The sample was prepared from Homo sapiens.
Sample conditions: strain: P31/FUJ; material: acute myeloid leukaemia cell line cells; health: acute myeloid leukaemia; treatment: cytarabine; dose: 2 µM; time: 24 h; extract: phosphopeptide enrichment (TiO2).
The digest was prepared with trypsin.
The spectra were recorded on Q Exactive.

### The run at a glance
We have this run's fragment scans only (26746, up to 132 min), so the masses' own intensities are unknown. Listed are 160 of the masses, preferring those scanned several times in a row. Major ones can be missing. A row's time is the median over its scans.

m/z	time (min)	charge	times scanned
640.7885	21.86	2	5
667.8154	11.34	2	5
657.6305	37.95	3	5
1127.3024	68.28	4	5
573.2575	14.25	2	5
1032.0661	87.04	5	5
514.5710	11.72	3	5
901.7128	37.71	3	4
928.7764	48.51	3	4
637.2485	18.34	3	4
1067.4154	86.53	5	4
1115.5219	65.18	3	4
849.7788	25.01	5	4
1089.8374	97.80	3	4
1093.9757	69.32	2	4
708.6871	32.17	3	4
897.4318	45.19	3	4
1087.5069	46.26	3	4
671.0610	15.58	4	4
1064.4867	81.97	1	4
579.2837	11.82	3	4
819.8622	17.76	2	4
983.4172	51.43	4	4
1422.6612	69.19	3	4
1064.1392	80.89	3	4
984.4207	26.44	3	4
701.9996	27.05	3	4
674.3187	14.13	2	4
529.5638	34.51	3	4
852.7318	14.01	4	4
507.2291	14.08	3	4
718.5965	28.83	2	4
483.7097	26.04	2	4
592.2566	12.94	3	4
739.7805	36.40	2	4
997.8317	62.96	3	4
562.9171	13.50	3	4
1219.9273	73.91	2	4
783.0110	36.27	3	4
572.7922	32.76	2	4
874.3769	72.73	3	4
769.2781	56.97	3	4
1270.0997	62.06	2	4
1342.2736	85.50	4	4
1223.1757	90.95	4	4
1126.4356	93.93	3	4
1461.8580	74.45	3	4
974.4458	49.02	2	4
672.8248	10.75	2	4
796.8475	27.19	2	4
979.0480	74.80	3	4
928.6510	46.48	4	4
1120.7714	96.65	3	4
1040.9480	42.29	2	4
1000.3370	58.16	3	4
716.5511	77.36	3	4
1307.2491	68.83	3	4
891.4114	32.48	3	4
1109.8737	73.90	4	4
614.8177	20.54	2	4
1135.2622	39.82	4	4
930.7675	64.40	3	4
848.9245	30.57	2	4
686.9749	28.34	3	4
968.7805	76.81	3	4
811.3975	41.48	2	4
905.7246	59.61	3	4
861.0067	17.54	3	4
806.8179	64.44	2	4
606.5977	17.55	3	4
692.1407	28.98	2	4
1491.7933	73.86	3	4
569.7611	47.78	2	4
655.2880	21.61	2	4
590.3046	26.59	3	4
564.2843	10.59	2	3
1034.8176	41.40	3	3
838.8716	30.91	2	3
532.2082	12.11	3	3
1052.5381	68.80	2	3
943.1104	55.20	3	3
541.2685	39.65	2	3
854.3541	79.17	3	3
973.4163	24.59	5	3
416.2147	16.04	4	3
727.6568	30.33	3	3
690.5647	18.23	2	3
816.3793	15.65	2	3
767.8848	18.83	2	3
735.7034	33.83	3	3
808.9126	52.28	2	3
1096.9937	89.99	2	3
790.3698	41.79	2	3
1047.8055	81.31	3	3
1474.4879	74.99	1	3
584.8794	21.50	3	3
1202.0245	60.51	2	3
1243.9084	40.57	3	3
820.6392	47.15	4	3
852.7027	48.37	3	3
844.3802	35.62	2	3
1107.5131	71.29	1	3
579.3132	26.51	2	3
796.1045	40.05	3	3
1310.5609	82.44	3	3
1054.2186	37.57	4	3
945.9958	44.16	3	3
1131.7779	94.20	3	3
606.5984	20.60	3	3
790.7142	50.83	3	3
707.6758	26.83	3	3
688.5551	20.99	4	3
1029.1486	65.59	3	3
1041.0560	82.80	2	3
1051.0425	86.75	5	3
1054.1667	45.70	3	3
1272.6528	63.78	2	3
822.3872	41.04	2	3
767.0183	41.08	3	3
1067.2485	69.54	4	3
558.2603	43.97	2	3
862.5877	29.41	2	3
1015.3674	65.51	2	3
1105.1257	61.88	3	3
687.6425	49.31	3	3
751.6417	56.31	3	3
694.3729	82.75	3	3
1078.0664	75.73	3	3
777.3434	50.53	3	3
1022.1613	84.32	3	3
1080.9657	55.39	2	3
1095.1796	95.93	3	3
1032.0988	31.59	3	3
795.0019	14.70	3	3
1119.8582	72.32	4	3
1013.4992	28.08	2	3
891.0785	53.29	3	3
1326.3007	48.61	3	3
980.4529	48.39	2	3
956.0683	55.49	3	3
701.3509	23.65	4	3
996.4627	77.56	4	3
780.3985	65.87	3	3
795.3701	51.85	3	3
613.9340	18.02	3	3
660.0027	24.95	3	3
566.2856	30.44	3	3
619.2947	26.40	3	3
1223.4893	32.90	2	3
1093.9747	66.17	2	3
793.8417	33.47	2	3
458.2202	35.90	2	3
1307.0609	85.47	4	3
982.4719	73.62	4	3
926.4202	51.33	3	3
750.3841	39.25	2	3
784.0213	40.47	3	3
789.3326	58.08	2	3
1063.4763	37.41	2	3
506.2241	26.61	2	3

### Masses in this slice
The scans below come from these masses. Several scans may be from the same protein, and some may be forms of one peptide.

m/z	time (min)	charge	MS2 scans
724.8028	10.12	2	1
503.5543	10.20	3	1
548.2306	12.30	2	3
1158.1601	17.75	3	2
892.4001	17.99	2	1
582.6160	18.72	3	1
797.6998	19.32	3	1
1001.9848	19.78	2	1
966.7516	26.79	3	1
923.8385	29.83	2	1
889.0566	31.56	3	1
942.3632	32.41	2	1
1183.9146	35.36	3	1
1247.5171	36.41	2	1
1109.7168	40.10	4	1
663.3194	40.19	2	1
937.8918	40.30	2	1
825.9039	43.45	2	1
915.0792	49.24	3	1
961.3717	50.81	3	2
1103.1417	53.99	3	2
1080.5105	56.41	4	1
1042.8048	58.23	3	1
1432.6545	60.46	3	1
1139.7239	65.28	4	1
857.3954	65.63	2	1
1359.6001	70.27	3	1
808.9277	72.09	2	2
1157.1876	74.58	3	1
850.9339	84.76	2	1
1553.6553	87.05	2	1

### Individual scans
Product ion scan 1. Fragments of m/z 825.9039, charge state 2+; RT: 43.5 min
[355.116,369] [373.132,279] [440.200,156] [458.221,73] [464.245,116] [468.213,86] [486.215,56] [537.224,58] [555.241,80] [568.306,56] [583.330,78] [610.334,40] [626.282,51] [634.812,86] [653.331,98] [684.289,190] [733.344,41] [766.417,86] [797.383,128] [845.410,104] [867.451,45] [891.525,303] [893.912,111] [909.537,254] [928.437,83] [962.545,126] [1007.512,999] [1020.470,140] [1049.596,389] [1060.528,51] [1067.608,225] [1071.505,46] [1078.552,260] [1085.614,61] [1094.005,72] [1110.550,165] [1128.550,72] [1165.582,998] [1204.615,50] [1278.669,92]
Putative peptide: EENISAPLISSS[Phospho]PVK
Conf.: about even
Runners-up: EENISAPLISS[Phospho]SPVK - less likely; EENISAPLIS[Phospho]SSPVK - less likely
From: FERM domain-containing protein 3 (FRMD3, A2A2Y4)
What each peak is for the leading candidate: 373.132 [b3], 458.221 [a4], 468.213 [b4-H2O], 486.215 [b4], 555.241 [b5-H2O], 626.282 [b6-H2O], 684.289 [y6], 797.383 [y7], 909.537 [y9-H3PO4], 1007.512 [y9], 1060.528 [y10-H2O], 1067.608 [y11-H3PO4], 1078.552 [y10], 1165.582 [y11], 1278.669 [y12]

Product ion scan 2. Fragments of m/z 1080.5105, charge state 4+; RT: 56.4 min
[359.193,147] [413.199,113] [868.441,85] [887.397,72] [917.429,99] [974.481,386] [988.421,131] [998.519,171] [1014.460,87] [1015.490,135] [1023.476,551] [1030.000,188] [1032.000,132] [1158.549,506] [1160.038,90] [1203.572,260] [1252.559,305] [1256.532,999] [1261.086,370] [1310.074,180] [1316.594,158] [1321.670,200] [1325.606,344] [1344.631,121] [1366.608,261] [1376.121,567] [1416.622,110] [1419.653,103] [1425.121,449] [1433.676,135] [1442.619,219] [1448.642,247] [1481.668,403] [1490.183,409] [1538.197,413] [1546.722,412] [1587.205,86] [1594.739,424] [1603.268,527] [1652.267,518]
Putative peptide: IETSIGQSTVIIDLTEDSNEQPDSLVDHNKLNSEAS[Phospho]PSR
Conf.: more likely than not
Runners-up: IETSIGQSTVIIDLTEDSNEQPDSLVDHNKLNSEASPS[Phospho]R - less likely; IETSIGQSTVIIDLTEDSNEQPDSLVDHNKLNS[Phospho]EASPSR - less likely
From: Chromatin assembly factor 1 subunit A (CHAF1A, Q13111)
What each peak is for the leading candidate: 359.193 [internal-TSIG], 413.199 [b4-H2O], 868.441 [y16-H3PO4^2], 917.429 [y16^2], 974.481 [y18-H3PO4^2], 998.519 [b10-H2O], 1014.460 [y18-H2O^2], 1023.476 [y18^2], 1203.572 [y22-H3PO4^2], 1252.559 [y22^2], 1261.086 [y23-H3PO4^2], 1310.074 [y23^2], 1321.670 [y12-H3PO4], 1325.606 [y24-H3PO4^2], 1376.121 [y25-H3PO4^2], 1416.622 [y25-NH3^2], 1419.653 [y12], 1425.121 [y25^2], 1481.668 [y26^2], 1490.183 [y27-H3PO4^2], 1546.722 [y28-H3PO4^2], 1587.205 [y28-NH3^2], 1603.268 [y29-H3PO4^2], 1652.267 [y29^2]

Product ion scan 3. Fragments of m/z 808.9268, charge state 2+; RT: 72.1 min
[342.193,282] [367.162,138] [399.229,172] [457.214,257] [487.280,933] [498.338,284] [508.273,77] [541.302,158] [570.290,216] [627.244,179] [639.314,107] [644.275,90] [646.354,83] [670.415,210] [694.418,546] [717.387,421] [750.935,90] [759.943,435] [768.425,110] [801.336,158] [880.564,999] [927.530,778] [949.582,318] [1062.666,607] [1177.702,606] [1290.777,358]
Putative peptide: MPLDLS[Phospho]PLATPIIR
Conf.: almost certain
From: Cyclic AMP-dependent transcription factor ATF-2 (ATF2, P15336)
What each peak is: 457.214 [b4], 498.338 [y4], 570.290 [b5], 639.314 [b6-H3PO4], 670.415 [y6], 694.418 [y13-H3PO4^2], 759.943 [parent-H3PO4^2], 880.564 [y8], 949.582 [y9-H3PO4], 1062.666 [y10-H3PO4], 1177.702 [y11-H3PO4], 1290.777 [y12-H3PO4]

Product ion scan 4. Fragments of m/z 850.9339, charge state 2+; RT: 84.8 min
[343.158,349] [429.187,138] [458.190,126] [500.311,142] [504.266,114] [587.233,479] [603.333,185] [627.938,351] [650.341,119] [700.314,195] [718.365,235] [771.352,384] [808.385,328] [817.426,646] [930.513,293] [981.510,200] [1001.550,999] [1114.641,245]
Putative peptide: WDGARNAILTQWNR
Conf.: about even
From: Putative dimethylaniline monooxygenase [N-oxide-forming] 6 (FMO6P, O60774), if the peptide is right
What each peak is: 429.187 [internal-QWN], 700.314 [b6], 771.352 [b7], 817.426 [y6], 930.513 [y7], 1001.550 [y8]

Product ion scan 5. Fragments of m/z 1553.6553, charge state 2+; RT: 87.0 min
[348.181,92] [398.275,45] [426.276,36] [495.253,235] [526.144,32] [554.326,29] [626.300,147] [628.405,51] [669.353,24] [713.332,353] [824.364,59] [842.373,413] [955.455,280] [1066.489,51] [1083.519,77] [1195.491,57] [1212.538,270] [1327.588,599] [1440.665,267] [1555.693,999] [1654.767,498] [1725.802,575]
Putative peptide: AALGLQDS[Phospho]DDEDAAVDIDEQIESMFNSK
Conf.: almost certain
From: Probable ATP-dependent RNA helicase DDX46 (DDX46, Q7L014)
What each peak is: 348.181 [y3], 398.275 [a5], 426.276 [b5], 495.253 [y4], 554.326 [b6], 626.300 [y5], 669.353 [b7], 713.332 [y6], 824.364 [y7-H2O], 842.373 [y7], 955.455 [y8], 1066.489 [y9-NH3], 1083.519 [y9], 1212.538 [y10], 1327.588 [y11], 1440.665 [y12], 1555.693 [y13], 1654.767 [y14], 1725.802 [y15]

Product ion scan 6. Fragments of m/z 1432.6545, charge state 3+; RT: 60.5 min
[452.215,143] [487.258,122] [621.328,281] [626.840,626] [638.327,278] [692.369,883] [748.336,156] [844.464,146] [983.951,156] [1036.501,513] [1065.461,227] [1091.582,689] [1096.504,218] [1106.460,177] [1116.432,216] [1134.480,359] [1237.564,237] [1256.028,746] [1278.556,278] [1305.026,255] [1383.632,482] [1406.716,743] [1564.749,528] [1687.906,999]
Putative peptide: KKAPEPEEEIEEVEES[Phospho]EDEGEDPALDSLSQAIAFQQAK with an M+1 precursor
Conf.: about even
From: Zinc finger CCHC-type and RNA-binding motif-containing protein 1 (ZCRB1, Q8TBF4), if the peptide is right
What each peak is: 621.328 [y5], 692.369 [y6], 844.464 [y16^2], 1091.582 [y10], 1256.028 [y23-H2O^2], 1406.716 [y13], 1687.906 [y16]

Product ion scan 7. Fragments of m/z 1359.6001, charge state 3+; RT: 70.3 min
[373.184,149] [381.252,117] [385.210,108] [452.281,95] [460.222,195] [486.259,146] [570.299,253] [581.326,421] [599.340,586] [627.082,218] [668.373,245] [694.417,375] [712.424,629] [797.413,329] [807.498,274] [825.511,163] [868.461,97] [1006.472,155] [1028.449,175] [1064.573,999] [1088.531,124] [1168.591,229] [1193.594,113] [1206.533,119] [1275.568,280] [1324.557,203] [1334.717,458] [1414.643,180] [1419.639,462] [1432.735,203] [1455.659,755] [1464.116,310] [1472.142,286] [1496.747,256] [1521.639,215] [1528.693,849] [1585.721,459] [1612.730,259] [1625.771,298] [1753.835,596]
Putative peptide: LLTAAELLLDYDTGSEEAEEGAES[Phospho]S[Phospho]QEPVAHTVSEPK with an M+1 precursor
Conf.: less likely
Runners-up: LLTAAELLLDYDTGS[Phospho]EEAEEGAESS[Phospho]QEPVAHTVSEPK with an M+1 precursor - less likely; LLTAAELLLDYDTGS[Phospho]EEAEEGAES[Phospho]SQEPVAHTVSEPK with an M+1 precursor - less likely; LLTAAELLLDY[Phospho]DTGSEEAEEGAESS[Phospho]QEPVAHTVSEPK with an M+1 precursor - less likely
From: SAM and SH3 domain-containing protein 3 (SASH3, O75995), if the peptide is right
What each peak is for the leading candidate: 381.252 [b4-H2O], 385.210 [internal-AAEL], 452.281 [b5-H2O], 581.326 [b6-H2O], 599.340 [b6], 694.417 [b7-H2O], 712.424 [b7], 797.413 [y7], 807.498 [b8-H2O], 825.511 [b8], 868.461 [y8], 1064.573 [y10], 1193.594 [y11], 1432.735 [b13]

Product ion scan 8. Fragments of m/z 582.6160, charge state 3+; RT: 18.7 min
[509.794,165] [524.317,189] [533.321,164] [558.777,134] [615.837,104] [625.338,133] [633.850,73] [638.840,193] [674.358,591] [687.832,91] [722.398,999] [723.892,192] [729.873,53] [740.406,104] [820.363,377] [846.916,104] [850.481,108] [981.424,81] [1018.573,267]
Putative peptide: NSVAGSNPAKPGLGS[Phospho]PGR
Conf.: highly likely
From: Ankyrin repeat and LEM domain-containing protein 2 (ANKLE2, Q86XL3)
What each peak is: 509.794 [y11-H3PO4^2], 558.777 [y11^2], 625.338 [y7-H3PO4], 638.840 [y14-H3PO4^2], 674.358 [y15-H3PO4^2], 687.832 [y14^2], 722.398 [y8-H3PO4], 723.892 [y16-H3PO4^2], 820.363 [y8], 850.481 [y9-H3PO4], 1018.573 [y11-H3PO4]

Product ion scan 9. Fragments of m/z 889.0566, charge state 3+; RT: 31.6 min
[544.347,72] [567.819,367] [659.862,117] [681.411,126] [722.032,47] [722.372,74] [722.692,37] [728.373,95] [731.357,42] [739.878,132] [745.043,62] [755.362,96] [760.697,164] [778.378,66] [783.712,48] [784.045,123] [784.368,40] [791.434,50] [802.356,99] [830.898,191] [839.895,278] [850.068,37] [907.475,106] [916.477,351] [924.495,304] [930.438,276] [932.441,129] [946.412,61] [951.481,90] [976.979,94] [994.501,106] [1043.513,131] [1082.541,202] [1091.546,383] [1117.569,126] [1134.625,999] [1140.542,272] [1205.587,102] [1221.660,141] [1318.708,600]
Putative peptide: MSS[Phospho]PPSS[Phospho]PQKC[Carbamidomethyl]PSPINEHNGLIK
Conf.: about even
Runners-up: MSS[Phospho]PPS[Phospho]SPQKC[Carbamidomethyl]PSPINEHNGLIK - less likely; MS[Phospho]SPPSS[Phospho]PQKC[Carbamidomethyl]PSPINEHNGLIK - less likely
From: Fibronectin type-III domain-containing protein 3A (FNDC3A, Q9Y2H6)
What each peak is for the leading candidate: 544.347 [y5], 567.819 [y10^2], 659.862 [y12^2], 681.411 [y6], 731.357 [y13-NH3^2], 739.878 [y13^2], 760.697 [y20^3], 907.475 [y8-NH3], 916.477 [y16^2], 924.495 [y8], 994.501 [y18-H3PO4^2], 1043.513 [y18^2], 1091.546 [y20-H3PO4^2], 1134.625 [y10], 1140.542 [y20^2], 1221.660 [y11], 1318.708 [y12]

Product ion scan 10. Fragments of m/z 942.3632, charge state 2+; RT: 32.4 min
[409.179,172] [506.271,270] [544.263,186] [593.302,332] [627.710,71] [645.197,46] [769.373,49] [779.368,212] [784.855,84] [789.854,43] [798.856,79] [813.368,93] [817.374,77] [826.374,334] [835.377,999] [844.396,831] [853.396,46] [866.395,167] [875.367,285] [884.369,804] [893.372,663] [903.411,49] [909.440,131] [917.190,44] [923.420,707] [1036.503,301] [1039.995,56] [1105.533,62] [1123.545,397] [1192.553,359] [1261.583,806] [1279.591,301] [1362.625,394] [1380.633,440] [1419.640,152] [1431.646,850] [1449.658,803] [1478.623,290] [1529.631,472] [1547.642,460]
Putative peptide: THS[Phospho]TSS[Phospho]SLGSGESPFSR
Conf.: about even
Runners-up: THS[Phospho]TSSS[Phospho]LGSGESPFSR - less likely; T[Phospho]HSTSS[Phospho]SLGSGESPFSR - less likely; T[Phospho]HSTSSS[Phospho]LGSGESPFSR - less likely
From: Protein NDRG3 (NDRG3, Q9UGV2)
What each peak is for the leading candidate: 409.179 [b4-H3PO4], 506.271 [y4], 593.302 [y5], 779.368 [y7], 866.395 [y8], 893.372 [parent-H3PO4^2], 923.420 [y9], 1036.503 [y10], 1105.533 [y11-H2O], 1123.545 [y11], 1192.553 [y12-H3PO4], 1279.591 [y13-H3PO4], 1380.633 [y14-H3PO4], 1478.623 [y14], 1547.642 [y15-H3PO4]

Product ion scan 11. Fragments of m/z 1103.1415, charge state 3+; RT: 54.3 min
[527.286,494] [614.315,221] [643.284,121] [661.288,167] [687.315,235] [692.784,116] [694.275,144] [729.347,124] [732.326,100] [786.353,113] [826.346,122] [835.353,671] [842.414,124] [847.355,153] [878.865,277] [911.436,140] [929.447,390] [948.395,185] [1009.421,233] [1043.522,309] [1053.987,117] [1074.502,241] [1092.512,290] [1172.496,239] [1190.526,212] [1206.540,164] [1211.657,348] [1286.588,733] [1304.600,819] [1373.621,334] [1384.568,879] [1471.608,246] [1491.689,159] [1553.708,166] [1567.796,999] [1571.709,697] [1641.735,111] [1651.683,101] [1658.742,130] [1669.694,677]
Putative peptide: ALSEEM[Oxidation]ADTLEEGSASPTSPDYS[Phospho]LDSPGPEK with an M+1 precursor
Conf.: highly likely
From: SAM and SH3 domain-containing protein 3 (SASH3, O75995)
What each peak is: 527.286 [y5], 614.315 [y6], 661.288 [internal-PTSPDY], 687.315 [y13-H3PO4^2], 692.784 [y12^2], 729.347 [y7], 786.353 [y15-H3PO4^2], 826.346 [y15-H2O^2], 835.353 [y15^2], 842.414 [y8], 878.865 [y16^2], 911.436 [y9-H3PO4], 1009.421 [y9], 1074.502 [y10-H3PO4], 1172.496 [y10], 1206.540 [b11], 1286.588 [y12-H3PO4], 1373.621 [y13-H3PO4], 1384.568 [y12], 1471.608 [y13], 1571.709 [y15-H3PO4], 1651.683 [y15-H2O], 1658.742 [y16-H3PO4], 1669.694 [y15]

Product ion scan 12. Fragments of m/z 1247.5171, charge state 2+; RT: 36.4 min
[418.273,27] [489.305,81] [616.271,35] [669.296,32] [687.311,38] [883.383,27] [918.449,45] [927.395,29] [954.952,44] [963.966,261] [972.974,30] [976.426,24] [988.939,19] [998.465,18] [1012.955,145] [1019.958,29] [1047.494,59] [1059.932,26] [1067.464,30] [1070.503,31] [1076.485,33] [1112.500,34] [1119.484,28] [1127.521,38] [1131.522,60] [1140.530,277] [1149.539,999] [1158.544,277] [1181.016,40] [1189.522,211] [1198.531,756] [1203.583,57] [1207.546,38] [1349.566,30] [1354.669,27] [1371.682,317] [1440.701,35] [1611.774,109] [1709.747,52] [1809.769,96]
Putative peptide: TGSGS[Phospho]PFAGNS[Phospho]PAREGEQDAASLK
Conf.: more likely than not
Runners-up: TGS[Phospho]GSPFAGNS[Phospho]PAREGEQDAASLK - less likely
From: Zinc finger CCCH domain-containing protein 4 (ZC3H4, Q9UPT8)
What each peak is for the leading candidate: 489.305 [y5], 616.271 [b7-H3PO4], 687.311 [b8-H3PO4], 918.449 [y9], 963.966 [y19-H3PO4^2], 1012.955 [y19^2], 1047.494 [y10], 1119.484 [y22-H3PO4^2], 1198.531 [parent-H3PO4^2], 1203.583 [y11], 1349.566 [b14-H3PO4], 1354.669 [y13-NH3], 1371.682 [y13], 1440.701 [y14-H3PO4], 1611.774 [y16-H3PO4], 1709.747 [y16]

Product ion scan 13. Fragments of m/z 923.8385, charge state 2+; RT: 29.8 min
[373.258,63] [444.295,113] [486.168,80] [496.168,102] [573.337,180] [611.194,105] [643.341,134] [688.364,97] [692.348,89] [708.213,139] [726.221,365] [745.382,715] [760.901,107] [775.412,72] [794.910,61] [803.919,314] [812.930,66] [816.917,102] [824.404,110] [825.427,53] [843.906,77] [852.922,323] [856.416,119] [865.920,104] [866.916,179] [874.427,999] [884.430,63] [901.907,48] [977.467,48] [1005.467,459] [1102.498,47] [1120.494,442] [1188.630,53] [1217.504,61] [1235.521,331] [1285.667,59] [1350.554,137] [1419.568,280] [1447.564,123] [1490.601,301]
Putative peptide: EEAS[Phospho]DDDMEGDEAVVR
Conf.: almost certain
From: U5 small nuclear ribonucleoprotein 200 kDa helicase (SNRNP200, O75643)
What each peak is: 373.258 [y3], 444.295 [y4], 573.337 [y5], 688.364 [y6], 745.382 [y7], 856.416 [y8-H2O], 874.427 [y8], 1005.467 [y9], 1120.494 [y10], 1217.504 [y11-H2O], 1235.521 [y11], 1350.554 [y12], 1419.568 [y13-H3PO4], 1490.601 [y14-H3PO4]

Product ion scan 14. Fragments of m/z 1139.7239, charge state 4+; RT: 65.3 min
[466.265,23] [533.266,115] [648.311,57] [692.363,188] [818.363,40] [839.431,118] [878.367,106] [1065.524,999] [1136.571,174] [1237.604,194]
Putative peptide: DDPPTHSQPDS[Phospho]DDEAEEIQWSDDENTATLTAPEFPEFATK
Conf.: less likely
Runners-up: DDPPTHSQPDSDDEAEEIQWS[Phospho]DDENTATLTAPEFPEFATK - less likely; DDPPTHSQPDSDDEAEEIQWSDDENT[Phospho]ATLTAPEFPEFATK - less likely; DDPPTHSQPDSDDEAEEIQWSDDENTAT[Phospho]LTAPEFPEFATK - less likely
From: Translation initiation factor eIF2 assembly protein (CDC123, O75794), if the peptide is right
What each peak is for the leading candidate: 466.265 [y4], 533.266 [y9^2], 648.311 [internal-PPTHSQ], 692.363 [y6], 839.431 [y7], 878.367 [b8], 1065.524 [y9], 1136.571 [y10], 1237.604 [y11]

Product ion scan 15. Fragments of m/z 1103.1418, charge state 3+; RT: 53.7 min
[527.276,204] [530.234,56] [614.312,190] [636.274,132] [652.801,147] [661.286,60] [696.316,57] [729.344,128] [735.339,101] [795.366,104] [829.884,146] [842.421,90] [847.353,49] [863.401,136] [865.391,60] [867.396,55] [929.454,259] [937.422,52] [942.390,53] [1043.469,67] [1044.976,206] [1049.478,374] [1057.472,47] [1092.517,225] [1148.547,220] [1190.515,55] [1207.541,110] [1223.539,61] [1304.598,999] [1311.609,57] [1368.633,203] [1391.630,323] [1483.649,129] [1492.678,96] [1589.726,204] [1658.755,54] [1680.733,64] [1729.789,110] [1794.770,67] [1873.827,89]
Putative peptide: ALSEEM[Oxidation]ADTLEEGSAS[Phospho]PTSPDYSLDSPGPEK with an M+1 precursor
Conf.: highly likely
From: SAM and SH3 domain-containing protein 3 (SASH3, O75995)
What each peak is: 527.276 [y5], 614.312 [y6], 652.801 [y12^2], 696.316 [y13^2], 729.344 [y7], 795.366 [y15^2], 829.884 [y16-H3PO4^2], 842.421 [y8], 865.391 [y17-H3PO4^2], 929.454 [y9], 937.422 [y19-H3PO4^2], 1092.517 [y10], 1190.515 [y11-NH3], 1207.541 [y11], 1304.598 [y12], 1391.630 [y13], 1492.678 [y14], 1589.726 [y15], 1658.755 [y16-H3PO4], 1729.789 [y17-H3PO4], 1873.827 [y19-H3PO4]

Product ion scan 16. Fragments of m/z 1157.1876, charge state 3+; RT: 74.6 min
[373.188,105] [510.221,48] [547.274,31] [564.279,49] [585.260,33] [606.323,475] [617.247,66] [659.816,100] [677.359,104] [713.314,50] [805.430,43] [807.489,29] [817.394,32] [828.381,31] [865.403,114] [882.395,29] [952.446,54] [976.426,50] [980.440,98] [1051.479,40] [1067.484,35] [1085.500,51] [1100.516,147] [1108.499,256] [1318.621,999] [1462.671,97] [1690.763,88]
Putative peptide: ST[Phospho]PVSQLGSADFPEAPDPFQPLGADSGDPFQSK
Conf.: less likely
Runners-up: STPVS[Phospho]QLGSADFPEAPDPFQPLGADSGDPFQSK - less likely; STPVSQLGS[Phospho]ADFPEAPDPFQPLGADSGDPFQSK - less likely; S[Phospho]TPVSQLGSADFPEAPDPFQPLGADSGDPFQSK - less likely
From: Epidermal growth factor receptor substrate 15-like 1 (EPS15L1, Q9UBC2), if the peptide is right
What each peak is for the leading candidate: 373.188 [internal-PFQ], 510.221 [internal-PEAPD], 606.323 [y5], 659.816 [y13^2], 865.403 [y8], 980.440 [y9], 1051.479 [y10], 1100.516 [y21^2], 1108.499 [y11], 1318.621 [y13]

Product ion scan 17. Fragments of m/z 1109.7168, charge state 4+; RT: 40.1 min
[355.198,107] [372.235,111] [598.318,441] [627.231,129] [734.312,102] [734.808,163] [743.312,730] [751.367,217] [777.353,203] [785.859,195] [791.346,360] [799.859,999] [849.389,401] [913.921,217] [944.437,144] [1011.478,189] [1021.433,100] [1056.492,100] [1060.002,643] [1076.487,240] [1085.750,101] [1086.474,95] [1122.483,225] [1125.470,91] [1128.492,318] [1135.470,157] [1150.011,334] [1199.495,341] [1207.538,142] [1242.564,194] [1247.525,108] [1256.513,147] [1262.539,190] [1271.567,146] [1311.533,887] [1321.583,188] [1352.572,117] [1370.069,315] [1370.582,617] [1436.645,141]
Putative peptide: SKEGHSLEMENENLVENGADS[Phospho]DEDDNSFLKQQS[Phospho]PQEPK with an M+1 precursor
Conf.: less likely
Runners-up: SKEGHSLEMENENLVENGADSDEDDNS[Phospho]FLKQQS[Phospho]PQEPK with an M+1 precursor - less likely; SKEGHSLEMENENLVENGADS[Phospho]DEDDN[Deamidated]SFLKQQS[Phospho]PQEPK - less likely; SKEGHSLEMENENLVEN[Deamidated]GADS[Phospho]DEDDNSFLKQQS[Phospho]PQEPK - less likely
From: LIM domain and actin-binding protein 1 (LIMA1, Q9UHB6), if the peptide is right
What each peak is for the leading candidate: 355.198 [y3-H2O], 598.318 [y5], 734.312 [b13-H2O^2], 734.808 [b13-NH3^2], 743.312 [b13^2], 791.346 [b14-NH3^2], 799.859 [b14^2], 849.389 [b15^2], 913.921 [b16^2], 1021.433 [y8], 1128.492 [b10], 1242.564 [b11], 1370.069 [y24-H3PO4^2], 1370.582 [y24-H3PO4^2 iso1]

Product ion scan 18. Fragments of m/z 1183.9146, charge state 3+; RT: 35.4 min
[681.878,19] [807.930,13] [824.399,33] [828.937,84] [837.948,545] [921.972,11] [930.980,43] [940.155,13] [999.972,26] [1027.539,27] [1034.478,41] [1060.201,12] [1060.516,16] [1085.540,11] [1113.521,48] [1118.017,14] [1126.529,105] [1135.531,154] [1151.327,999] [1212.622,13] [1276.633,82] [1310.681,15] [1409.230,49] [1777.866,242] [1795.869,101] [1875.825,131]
Putative peptide: WGQPPS[Phospho]PTPVPRPPDADPNTPSPKPLEGRPER
Conf.: about even
From: Chromodomain-helicase-DNA-binding protein 4 (CHD4, Q14839), if the peptide is right
What each peak is: 681.878 [y12^2], 828.937 [y15-H2O^2], 837.948 [y15^2], 921.972 [y17-H2O^2], 930.980 [y17^2], 1085.540 [y20^2], 1409.230 [y26^2], 1777.866 [b17-H3PO4], 1875.825 [b17]

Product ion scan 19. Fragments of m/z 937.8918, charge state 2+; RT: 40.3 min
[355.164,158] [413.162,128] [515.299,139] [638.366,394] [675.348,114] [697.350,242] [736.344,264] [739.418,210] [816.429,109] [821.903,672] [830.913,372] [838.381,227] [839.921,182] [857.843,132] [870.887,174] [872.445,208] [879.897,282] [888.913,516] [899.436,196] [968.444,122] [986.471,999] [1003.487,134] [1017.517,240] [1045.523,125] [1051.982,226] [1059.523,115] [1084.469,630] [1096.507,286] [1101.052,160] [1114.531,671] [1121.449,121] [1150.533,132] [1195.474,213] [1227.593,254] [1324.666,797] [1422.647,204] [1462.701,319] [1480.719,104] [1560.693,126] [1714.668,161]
Putative peptide: TPSS[Phospho]PLQSC[Carbamidomethyl]TPSLS[Phospho]PR
Conf.: about even
Runners-up: TPSS[Phospho]PLQSC[Carbamidomethyl]TPS[Phospho]LSPR - less likely; TPS[Phospho]SPLQSC[Carbamidomethyl]TPSLS[Phospho]PR - less likely; T[Phospho]PSSPLQSC[Carbamidomethyl]TPSLS[Phospho]PR - less likely
From: Adrenocortical dysplasia protein homolog (ACD, Q96AP0)
What each peak is for the leading candidate: 355.164 [b4-H3PO4], 638.366 [y6-H3PO4], 736.344 [y6], 739.418 [y7-H3PO4], 838.381 [y15-H3PO4^2], 888.913 [parent-H3PO4^2], 899.436 [y8-H3PO4], 986.471 [y9-H3PO4], 1084.469 [y9], 1114.531 [y10-H3PO4], 1121.449 [b10-H2O], 1195.474 [y10-NH3], 1227.593 [y11-H3PO4], 1324.666 [y12-H3PO4], 1422.647 [y12]

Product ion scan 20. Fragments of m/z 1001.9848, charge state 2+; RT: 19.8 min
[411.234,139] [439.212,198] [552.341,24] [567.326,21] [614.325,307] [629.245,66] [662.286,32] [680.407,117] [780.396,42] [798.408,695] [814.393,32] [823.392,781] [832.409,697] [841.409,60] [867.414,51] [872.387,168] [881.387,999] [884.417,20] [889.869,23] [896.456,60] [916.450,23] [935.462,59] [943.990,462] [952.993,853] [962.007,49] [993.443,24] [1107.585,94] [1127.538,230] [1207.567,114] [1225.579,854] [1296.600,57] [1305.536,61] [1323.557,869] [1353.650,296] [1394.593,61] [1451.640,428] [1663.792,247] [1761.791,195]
Putative peptide: LKPGGVGAPSSSS[Phospho]PSPSPSAR
Conf.: more likely than not
Runners-up: LKPGGVGAPSSS[Phospho]SPSPSPSAR - less likely; LKPGGVGAPSS[Phospho]SSPSPSPSAR - less likely
From: Symplekin (SYMPK, Q92797)
What each peak is for the leading candidate: 552.341 [b6], 614.325 [y6], 662.286 [y13^2], 680.407 [b8], 780.396 [y8-H2O], 798.408 [y8], 832.409 [y19-H3PO4^2], 872.387 [y19-H2O^2], 881.387 [y19^2], 896.456 [y20-H3PO4^2], 952.993 [parent-H3PO4^2], 1107.585 [b13-H3PO4], 1225.579 [y13-H3PO4], 1296.600 [y14-H3PO4], 1305.536 [y13-H2O], 1323.557 [y13], 1353.650 [y15-H3PO4], 1394.593 [y14], 1451.640 [y15], 1663.792 [y19-H3PO4], 1761.791 [y19]

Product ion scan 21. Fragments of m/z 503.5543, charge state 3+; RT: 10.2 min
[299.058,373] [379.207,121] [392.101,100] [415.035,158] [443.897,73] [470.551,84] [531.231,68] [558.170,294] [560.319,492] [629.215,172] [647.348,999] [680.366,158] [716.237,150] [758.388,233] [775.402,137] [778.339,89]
Putative peptide: SHS[Phospho]PSASQSGSQLR
Conf.: more likely than not
Runners-up: S[Phospho]HSPSASQSGSQLR - less likely
From: LIM domain only protein 7 (LMO7, Q8WWI1)
What each peak is for the leading candidate: 379.207 [y7-H2O^2], 392.101 [b3], 558.170 [b5-H2O], 560.319 [y5], 629.215 [b6-H2O], 647.348 [y6], 716.237 [b7-H2O], 758.388 [y7-NH3], 775.402 [y7]

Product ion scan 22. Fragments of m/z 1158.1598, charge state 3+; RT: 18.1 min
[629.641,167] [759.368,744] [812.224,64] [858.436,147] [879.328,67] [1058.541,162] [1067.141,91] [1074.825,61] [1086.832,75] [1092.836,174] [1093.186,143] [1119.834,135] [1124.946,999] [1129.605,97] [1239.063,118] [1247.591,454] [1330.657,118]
Putative peptide: SSSQRS[Phospho]PS[Phospho]PGPNHTSNSSNASNATVVPQNSSAR with an M+2 precursor
Conf.: less likely
Runners-up: S[Phospho]SSQRSPS[Phospho]PGPNHTSNSSNASNATVVPQNSSAR with an M+2 precursor - less likely; SS[Phospho]SQRSPS[Phospho]PGPNHTSNSSNASNATVVPQNSSAR with an M+2 precursor - less likely; SSS[Phospho]QRSPS[Phospho]PGPNHTSNSSNASNATVVPQNSSAR with an M+2 precursor - less likely
From: WW domain-containing adapter protein with coiled-coil (WAC, Q9BTA9), if the peptide is right
What each peak is for the leading candidate: 759.368 [y7], 858.436 [y8], 879.328 [b8-H3PO4], 1058.541 [y10], 1129.605 [y11], 1239.063 [y25-NH3^2], 1247.591 [y25^2], 1330.657 [y13]

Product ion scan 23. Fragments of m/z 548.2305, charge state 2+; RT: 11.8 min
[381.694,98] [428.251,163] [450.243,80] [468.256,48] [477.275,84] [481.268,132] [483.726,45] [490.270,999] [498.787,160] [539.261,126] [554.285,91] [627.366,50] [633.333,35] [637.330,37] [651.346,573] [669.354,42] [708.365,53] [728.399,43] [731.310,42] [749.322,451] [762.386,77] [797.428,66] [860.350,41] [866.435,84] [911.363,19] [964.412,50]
Putative peptide: MSQPGS[Phospho]PSPK
Conf.: highly likely
From: Chromodomain-helicase-DNA-binding protein 4 (CHD4, Q14839)
What each peak is: 428.251 [y4], 554.285 [y6-H3PO4], 651.346 [y7-H3PO4], 731.310 [y7-H2O], 749.322 [y7], 860.350 [y8-NH3], 866.435 [y9-H3PO4], 964.412 [y9]

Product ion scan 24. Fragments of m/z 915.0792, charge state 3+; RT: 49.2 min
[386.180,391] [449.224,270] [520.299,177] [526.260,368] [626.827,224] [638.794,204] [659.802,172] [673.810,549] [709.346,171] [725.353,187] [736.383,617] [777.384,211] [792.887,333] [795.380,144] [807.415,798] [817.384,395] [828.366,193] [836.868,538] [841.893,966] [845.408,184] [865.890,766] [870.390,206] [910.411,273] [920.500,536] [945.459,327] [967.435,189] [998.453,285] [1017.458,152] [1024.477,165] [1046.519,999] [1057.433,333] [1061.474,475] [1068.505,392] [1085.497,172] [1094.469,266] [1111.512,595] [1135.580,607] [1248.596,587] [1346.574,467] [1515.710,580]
Putative peptide: TPNNVVST[Phospho]PAPS[Phospho]PDASQLASSLSSQK
Conf.: about even
Runners-up: TPNNVVS[Phospho]TPAPS[Phospho]PDASQLASSLSSQK - less likely
From: LIM domain only protein 7 (LMO7, Q8WWI1), if the peptide is right
What each peak is for the leading candidate: 526.260 [b5], 736.383 [y7], 792.887 [y16-H3PO4^2], 807.415 [y8], 841.893 [y16^2], 920.500 [y9], 967.435 [y19-H3PO4^2], 1061.474 [b10], 1135.580 [y11]

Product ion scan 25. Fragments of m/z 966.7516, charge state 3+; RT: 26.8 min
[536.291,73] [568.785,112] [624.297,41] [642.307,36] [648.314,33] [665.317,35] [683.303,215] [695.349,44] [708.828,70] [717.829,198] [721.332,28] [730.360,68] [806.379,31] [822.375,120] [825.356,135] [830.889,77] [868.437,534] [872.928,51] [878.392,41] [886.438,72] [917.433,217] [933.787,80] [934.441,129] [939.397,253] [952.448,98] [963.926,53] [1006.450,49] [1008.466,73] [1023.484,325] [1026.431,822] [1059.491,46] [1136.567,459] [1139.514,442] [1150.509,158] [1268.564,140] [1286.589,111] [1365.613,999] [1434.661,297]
Putative peptide: KNSVHEQEAINS[Phospho]DPELSNC[Carbamidomethyl]ENFQK with an M+1 precursor
Conf.: almost certain
From: Spindle and kinetochore-associated protein 3 (SKA3, Q8IX90)
What each peak is: 568.785 [b10^2], 665.317 [y5], 683.303 [y11^2], 695.349 [b6], 717.829 [b13-H3PO4^2], 806.379 [b7-NH3], 825.356 [y6], 830.889 [b15-H3PO4^2], 934.441 [b8-H2O], 939.397 [y7], 952.448 [b8], 1006.450 [b9-NH3], 1023.484 [b9], 1026.431 [y8], 1136.567 [b10], 1139.514 [y9], 1268.564 [y10], 1365.613 [y11], 1434.661 [b13-H3PO4]

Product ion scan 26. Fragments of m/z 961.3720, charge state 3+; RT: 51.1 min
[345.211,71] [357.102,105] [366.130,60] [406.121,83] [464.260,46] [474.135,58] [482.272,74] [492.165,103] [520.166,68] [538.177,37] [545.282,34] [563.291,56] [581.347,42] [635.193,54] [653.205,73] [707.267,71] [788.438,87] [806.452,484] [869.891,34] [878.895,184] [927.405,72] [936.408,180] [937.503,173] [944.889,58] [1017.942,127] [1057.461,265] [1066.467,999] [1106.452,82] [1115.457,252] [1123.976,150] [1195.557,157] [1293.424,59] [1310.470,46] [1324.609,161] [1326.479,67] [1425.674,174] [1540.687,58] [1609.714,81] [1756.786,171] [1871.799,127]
Putative peptide: DGDSYDPYDFS[Phospho]DTEEEMPQVHTPK
Conf.: almost certain
From: DNA replication licensing factor MCM3 (MCM3, P25205)
What each peak is: 345.211 [y3], 357.102 [b4-H2O], 366.130 [internal-DSY], 464.260 [y4-H2O], 482.272 [y4], 520.166 [b5-H2O], 538.177 [b5], 563.291 [internal-PQVHT], 581.347 [y5], 635.193 [b6-H2O], 653.205 [b6], 788.438 [y7-H2O], 806.452 [y7], 878.895 [y15-H3PO4^2], 936.408 [y16-H3PO4^2], 937.503 [y8], 1017.942 [y17-H3PO4^2], 1066.467 [y18-H3PO4^2], 1106.452 [y18-H2O^2], 1115.457 [y18^2], 1123.976 [y19-H3PO4^2], 1195.557 [y10], 1324.609 [y11], 1425.674 [y12], 1540.687 [y13], 1609.714 [y14-H3PO4], 1756.786 [y15-H3PO4], 1871.799 [y16-H3PO4]

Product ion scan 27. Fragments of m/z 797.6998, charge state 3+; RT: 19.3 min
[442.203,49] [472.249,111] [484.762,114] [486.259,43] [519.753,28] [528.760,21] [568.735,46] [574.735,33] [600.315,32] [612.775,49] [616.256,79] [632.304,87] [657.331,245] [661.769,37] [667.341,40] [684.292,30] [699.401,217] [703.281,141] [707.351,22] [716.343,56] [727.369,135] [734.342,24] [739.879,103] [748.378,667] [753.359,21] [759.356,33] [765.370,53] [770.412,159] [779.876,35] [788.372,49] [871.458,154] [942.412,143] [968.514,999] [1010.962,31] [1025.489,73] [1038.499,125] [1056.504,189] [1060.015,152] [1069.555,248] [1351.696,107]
Putative peptide: SSPVNNHHS[Phospho]PGQTPTLGQPEAR
Conf.: more likely than not
Runners-up: SS[Phospho]PVNNHHSPGQTPTLGQPEAR - less likely
From: Centrosomal protein of 170 kDa (CEP170, Q5SW79) (or a close relative)
What each peak is for the leading candidate: 472.249 [y4], 484.762 [y9^2], 600.315 [y5], 612.775 [b12-H3PO4^2], 657.331 [y6], 661.769 [b12^2], 667.341 [y13-H2O^2], 703.281 [b13-H2O^2], 770.412 [y7], 871.458 [y8], 942.412 [b9-H3PO4], 968.514 [y9], 1010.962 [y18^2], 1060.015 [b21-H3PO4^2], 1069.555 [y10], 1351.696 [y13]

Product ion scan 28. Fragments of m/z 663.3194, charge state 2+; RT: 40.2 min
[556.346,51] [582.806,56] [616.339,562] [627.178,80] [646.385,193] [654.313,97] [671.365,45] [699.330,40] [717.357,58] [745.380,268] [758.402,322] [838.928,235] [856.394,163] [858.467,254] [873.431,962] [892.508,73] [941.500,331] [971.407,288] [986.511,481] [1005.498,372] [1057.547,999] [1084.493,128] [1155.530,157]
Putative peptide: AVALDSDNIS[Phospho]LK
Conf.: highly likely
Runners-up: AVALDS[Phospho]DNISLK - less likely
From: Neuron navigator 1 (NAV1, Q8NEY1)
What each peak is for the leading candidate: 556.346 [y5-H3PO4], 671.365 [y6-H3PO4], 758.402 [y7-H3PO4], 873.431 [y8-H3PO4], 971.407 [y8], 986.511 [y9-H3PO4], 1057.547 [y10-H3PO4], 1084.493 [y9], 1155.530 [y10]

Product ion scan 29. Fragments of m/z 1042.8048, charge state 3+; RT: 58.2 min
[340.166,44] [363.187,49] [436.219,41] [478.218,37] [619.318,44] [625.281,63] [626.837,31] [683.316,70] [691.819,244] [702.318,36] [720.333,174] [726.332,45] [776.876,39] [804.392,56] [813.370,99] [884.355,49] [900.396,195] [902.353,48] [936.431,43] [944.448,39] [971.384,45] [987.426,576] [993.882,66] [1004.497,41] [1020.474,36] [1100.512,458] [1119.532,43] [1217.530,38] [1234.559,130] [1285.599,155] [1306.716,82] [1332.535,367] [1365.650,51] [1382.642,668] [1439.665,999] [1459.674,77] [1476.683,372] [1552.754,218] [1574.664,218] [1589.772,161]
Putative peptide: KIS[Phospho]ENSYSLDDLEIGPGQLSSSTFDSEK
Conf.: more likely than not
Runners-up: KISENS[Phospho]YSLDDLEIGPGQLSSSTFDSEK - less likely
From: LIM domain and actin-binding protein 1 (LIMA1, Q9UHB6)
What each peak is for the leading candidate: 363.187 [y3], 478.218 [y4], 625.281 [y5], 683.316 [y13-NH3^2], 691.819 [y13^2], 720.333 [y14^2], 726.332 [y6], 776.876 [y15^2], 804.392 [b7-H3PO4], 813.370 [y7], 884.355 [b7-H2O], 900.396 [y8], 902.353 [b7], 971.384 [b8-H2O], 987.426 [y9], 1004.497 [b9-H3PO4], 1100.512 [y10], 1119.532 [b10-H3PO4], 1234.559 [b11-H3PO4], 1285.599 [y12], 1332.535 [b11], 1382.642 [y13], 1439.665 [y14], 1476.683 [b13-H3PO4], 1552.754 [y15], 1574.664 [b13], 1589.772 [b14-H3PO4]

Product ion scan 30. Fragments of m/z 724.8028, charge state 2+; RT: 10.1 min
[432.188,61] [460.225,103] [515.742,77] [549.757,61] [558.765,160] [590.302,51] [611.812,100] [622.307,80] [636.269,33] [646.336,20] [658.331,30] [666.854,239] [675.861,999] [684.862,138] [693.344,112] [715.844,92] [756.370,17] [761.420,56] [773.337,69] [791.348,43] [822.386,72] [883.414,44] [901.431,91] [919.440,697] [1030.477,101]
Putative peptide: SFS[Phospho]QPEAGGSHHK
Conf.: more likely than not
Runners-up: S[Phospho]FSQPEAGGSHHK - less likely
From: Heterogeneous nuclear ribonucleoprotein L-like (HNRNPLL, Q8WVV9)
What each peak is for the leading candidate: 432.188 [b4-H3PO4], 460.225 [y9^2], 515.742 [y10-NH3^2], 558.765 [y11-H3PO4^2], 622.307 [y6], 693.344 [y7], 822.386 [y8], 901.431 [y9-H2O], 919.440 [y9], 1030.477 [y10-NH3]

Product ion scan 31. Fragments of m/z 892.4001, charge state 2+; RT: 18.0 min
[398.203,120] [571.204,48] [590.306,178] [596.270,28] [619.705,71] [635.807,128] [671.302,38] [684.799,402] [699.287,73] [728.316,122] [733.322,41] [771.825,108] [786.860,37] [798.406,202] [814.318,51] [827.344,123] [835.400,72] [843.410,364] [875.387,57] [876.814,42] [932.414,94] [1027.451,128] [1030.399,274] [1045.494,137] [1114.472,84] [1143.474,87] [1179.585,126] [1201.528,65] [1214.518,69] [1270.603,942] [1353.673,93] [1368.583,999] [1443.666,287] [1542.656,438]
Putative peptide: IQSSPGALSEDKC[Carbamidomethyl]S[Phospho]PK
Conf.: almost certain
From: Kinesin-like protein KIF24 (KIF24, Q5T7B8)
What each peak is: 398.203 [b4-H2O], 571.204 [y4], 635.807 [y12-H3PO4^2], 684.799 [y12^2], 699.287 [y5], 728.316 [y13^2], 771.825 [y14^2], 786.860 [y15-H3PO4^2], 814.318 [y6], 827.344 [y15-NH3^2], 843.410 [parent-H3PO4^2], 932.414 [y8-H3PO4], 1030.399 [y8], 1045.494 [y9-H3PO4], 1143.474 [y9], 1214.518 [y10], 1270.603 [y12-H3PO4], 1368.583 [y12], 1542.656 [y14]

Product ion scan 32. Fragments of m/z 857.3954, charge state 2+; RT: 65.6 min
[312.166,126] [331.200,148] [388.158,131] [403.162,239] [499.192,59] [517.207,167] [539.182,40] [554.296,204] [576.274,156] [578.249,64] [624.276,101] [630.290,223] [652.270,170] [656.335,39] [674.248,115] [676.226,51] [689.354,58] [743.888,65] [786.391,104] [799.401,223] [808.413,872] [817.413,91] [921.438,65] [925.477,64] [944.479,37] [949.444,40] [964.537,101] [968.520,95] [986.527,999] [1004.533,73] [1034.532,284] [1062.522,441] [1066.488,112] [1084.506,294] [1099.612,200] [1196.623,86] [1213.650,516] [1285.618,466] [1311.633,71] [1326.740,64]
Putative peptide: unknown

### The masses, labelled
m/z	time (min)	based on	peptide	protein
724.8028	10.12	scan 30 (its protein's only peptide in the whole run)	SFS[Phospho]QPEAGGSHHK (site uncertain)	HNRNPLL (rests on one peptide)
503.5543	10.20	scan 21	SHS[Phospho]PSASQSGSQLR (site uncertain)	LMO7
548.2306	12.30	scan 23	MSQPGS[Phospho]PSPK	CHD4
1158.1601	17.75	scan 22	SSSQRS[Phospho]PS[Phospho]PGPNHTSNSSNASNATVVPQNSSAR with an M+2 precursor (only a guess)	WAC, if the peptide is right
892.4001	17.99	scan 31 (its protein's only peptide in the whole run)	IQSSPGALSEDKC[Carbamidomethyl]S[Phospho]PK	KIF24 (rests on one peptide)
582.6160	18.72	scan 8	NSVAGSNPAKPGLGS[Phospho]PGR	ANKLE2
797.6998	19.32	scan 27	SSPVNNHHS[Phospho]PGQTPTLGQPEAR (site uncertain)	CEP170 (or a close relative)
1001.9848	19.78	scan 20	LKPGGVGAPSSSS[Phospho]PSPSPSAR (site uncertain)	SYMPK
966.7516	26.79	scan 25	KNSVHEQEAINS[Phospho]DPELSNC[Carbamidomethyl]ENFQK with an M+1 precursor	SKA3
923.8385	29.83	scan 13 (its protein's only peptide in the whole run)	EEAS[Phospho]DDDMEGDEAVVR	SNRNP200 (rests on one peptide)
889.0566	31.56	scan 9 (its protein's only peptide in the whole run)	MSS[Phospho]PPSS[Phospho]PQKC[Carbamidomethyl]PSPINEHNGLIK (site uncertain)	FNDC3A (rests on one peptide)
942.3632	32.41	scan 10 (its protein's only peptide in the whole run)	THS[Phospho]TSS[Phospho]SLGSGESPFSR (site uncertain)	NDRG3 (rests on one peptide)
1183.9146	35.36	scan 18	WGQPPS[Phospho]PTPVPRPPDADPNTPSPKPLEGRPER (uncertain)	CHD4, if the peptide is right
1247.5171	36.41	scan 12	TGSGS[Phospho]PFAGNS[Phospho]PAREGEQDAASLK (site uncertain)	ZC3H4
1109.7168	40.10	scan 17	SKEGHSLEMENENLVENGADS[Phospho]DEDDNSFLKQQS[Phospho]PQEPK with an M+1 precursor (only a guess)	LIMA1, if the peptide is right
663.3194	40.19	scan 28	AVALDSDNIS[Phospho]LK (site uncertain)	NAV1
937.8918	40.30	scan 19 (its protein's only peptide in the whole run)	TPSS[Phospho]PLQSC[Carbamidomethyl]TPSLS[Phospho]PR (site uncertain)	ACD (rests on one peptide)
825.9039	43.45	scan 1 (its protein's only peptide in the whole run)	EENISAPLISSS[Phospho]PVK (site uncertain)	FRMD3 (rests on one peptide)
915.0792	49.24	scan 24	TPNNVVST[Phospho]PAPS[Phospho]PDASQLASSLSSQK (uncertain)	LMO7, if the peptide is right
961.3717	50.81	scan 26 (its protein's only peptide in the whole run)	DGDSYDPYDFS[Phospho]DTEEEMPQVHTPK	MCM3 (rests on one peptide)
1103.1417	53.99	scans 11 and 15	ALSEEM[Oxidation]ADTLEEGSASPTSPDYS[Phospho]LDSPGPEK with an M+1 precursor	SASH3
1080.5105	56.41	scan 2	IETSIGQSTVIIDLTEDSNEQPDSLVDHNKLNSEAS[Phospho]PSR (site uncertain)	CHAF1A
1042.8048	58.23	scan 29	KIS[Phospho]ENSYSLDDLEIGPGQLSSSTFDSEK (site uncertain)	LIMA1
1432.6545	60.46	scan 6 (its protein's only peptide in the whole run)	KKAPEPEEEIEEVEES[Phospho]EDEGEDPALDSLSQAIAFQQAK with an M+1 precursor (uncertain)	ZCRB1, if the peptide is right (rests on one peptide)
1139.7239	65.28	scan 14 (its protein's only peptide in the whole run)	DDPPTHSQPDS[Phospho]DDEAEEIQWSDDENTATLTAPEFPEFATK (only a guess)	CDC123, if the peptide is right (rests on one peptide)
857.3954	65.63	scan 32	unlabelled	-
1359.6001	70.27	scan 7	LLTAAELLLDYDTGSEEAEEGAES[Phospho]S[Phospho]QEPVAHTVSEPK with an M+1 precursor (only a guess)	SASH3, if the peptide is right
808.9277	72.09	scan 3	MPLDLS[Phospho]PLATPIIR	ATF2
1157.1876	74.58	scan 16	ST[Phospho]PVSQLGSADFPEAPDPFQPLGADSGDPFQSK (only a guess)	EPS15L1, if the peptide is right
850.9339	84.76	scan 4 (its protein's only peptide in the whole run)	WDGARNAILTQWNR (uncertain)	FMO6P, if the peptide is right (rests on one peptide)
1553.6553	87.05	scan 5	AALGLQDS[Phospho]DDEDAAVDIDEQIESMFNSK	DDX46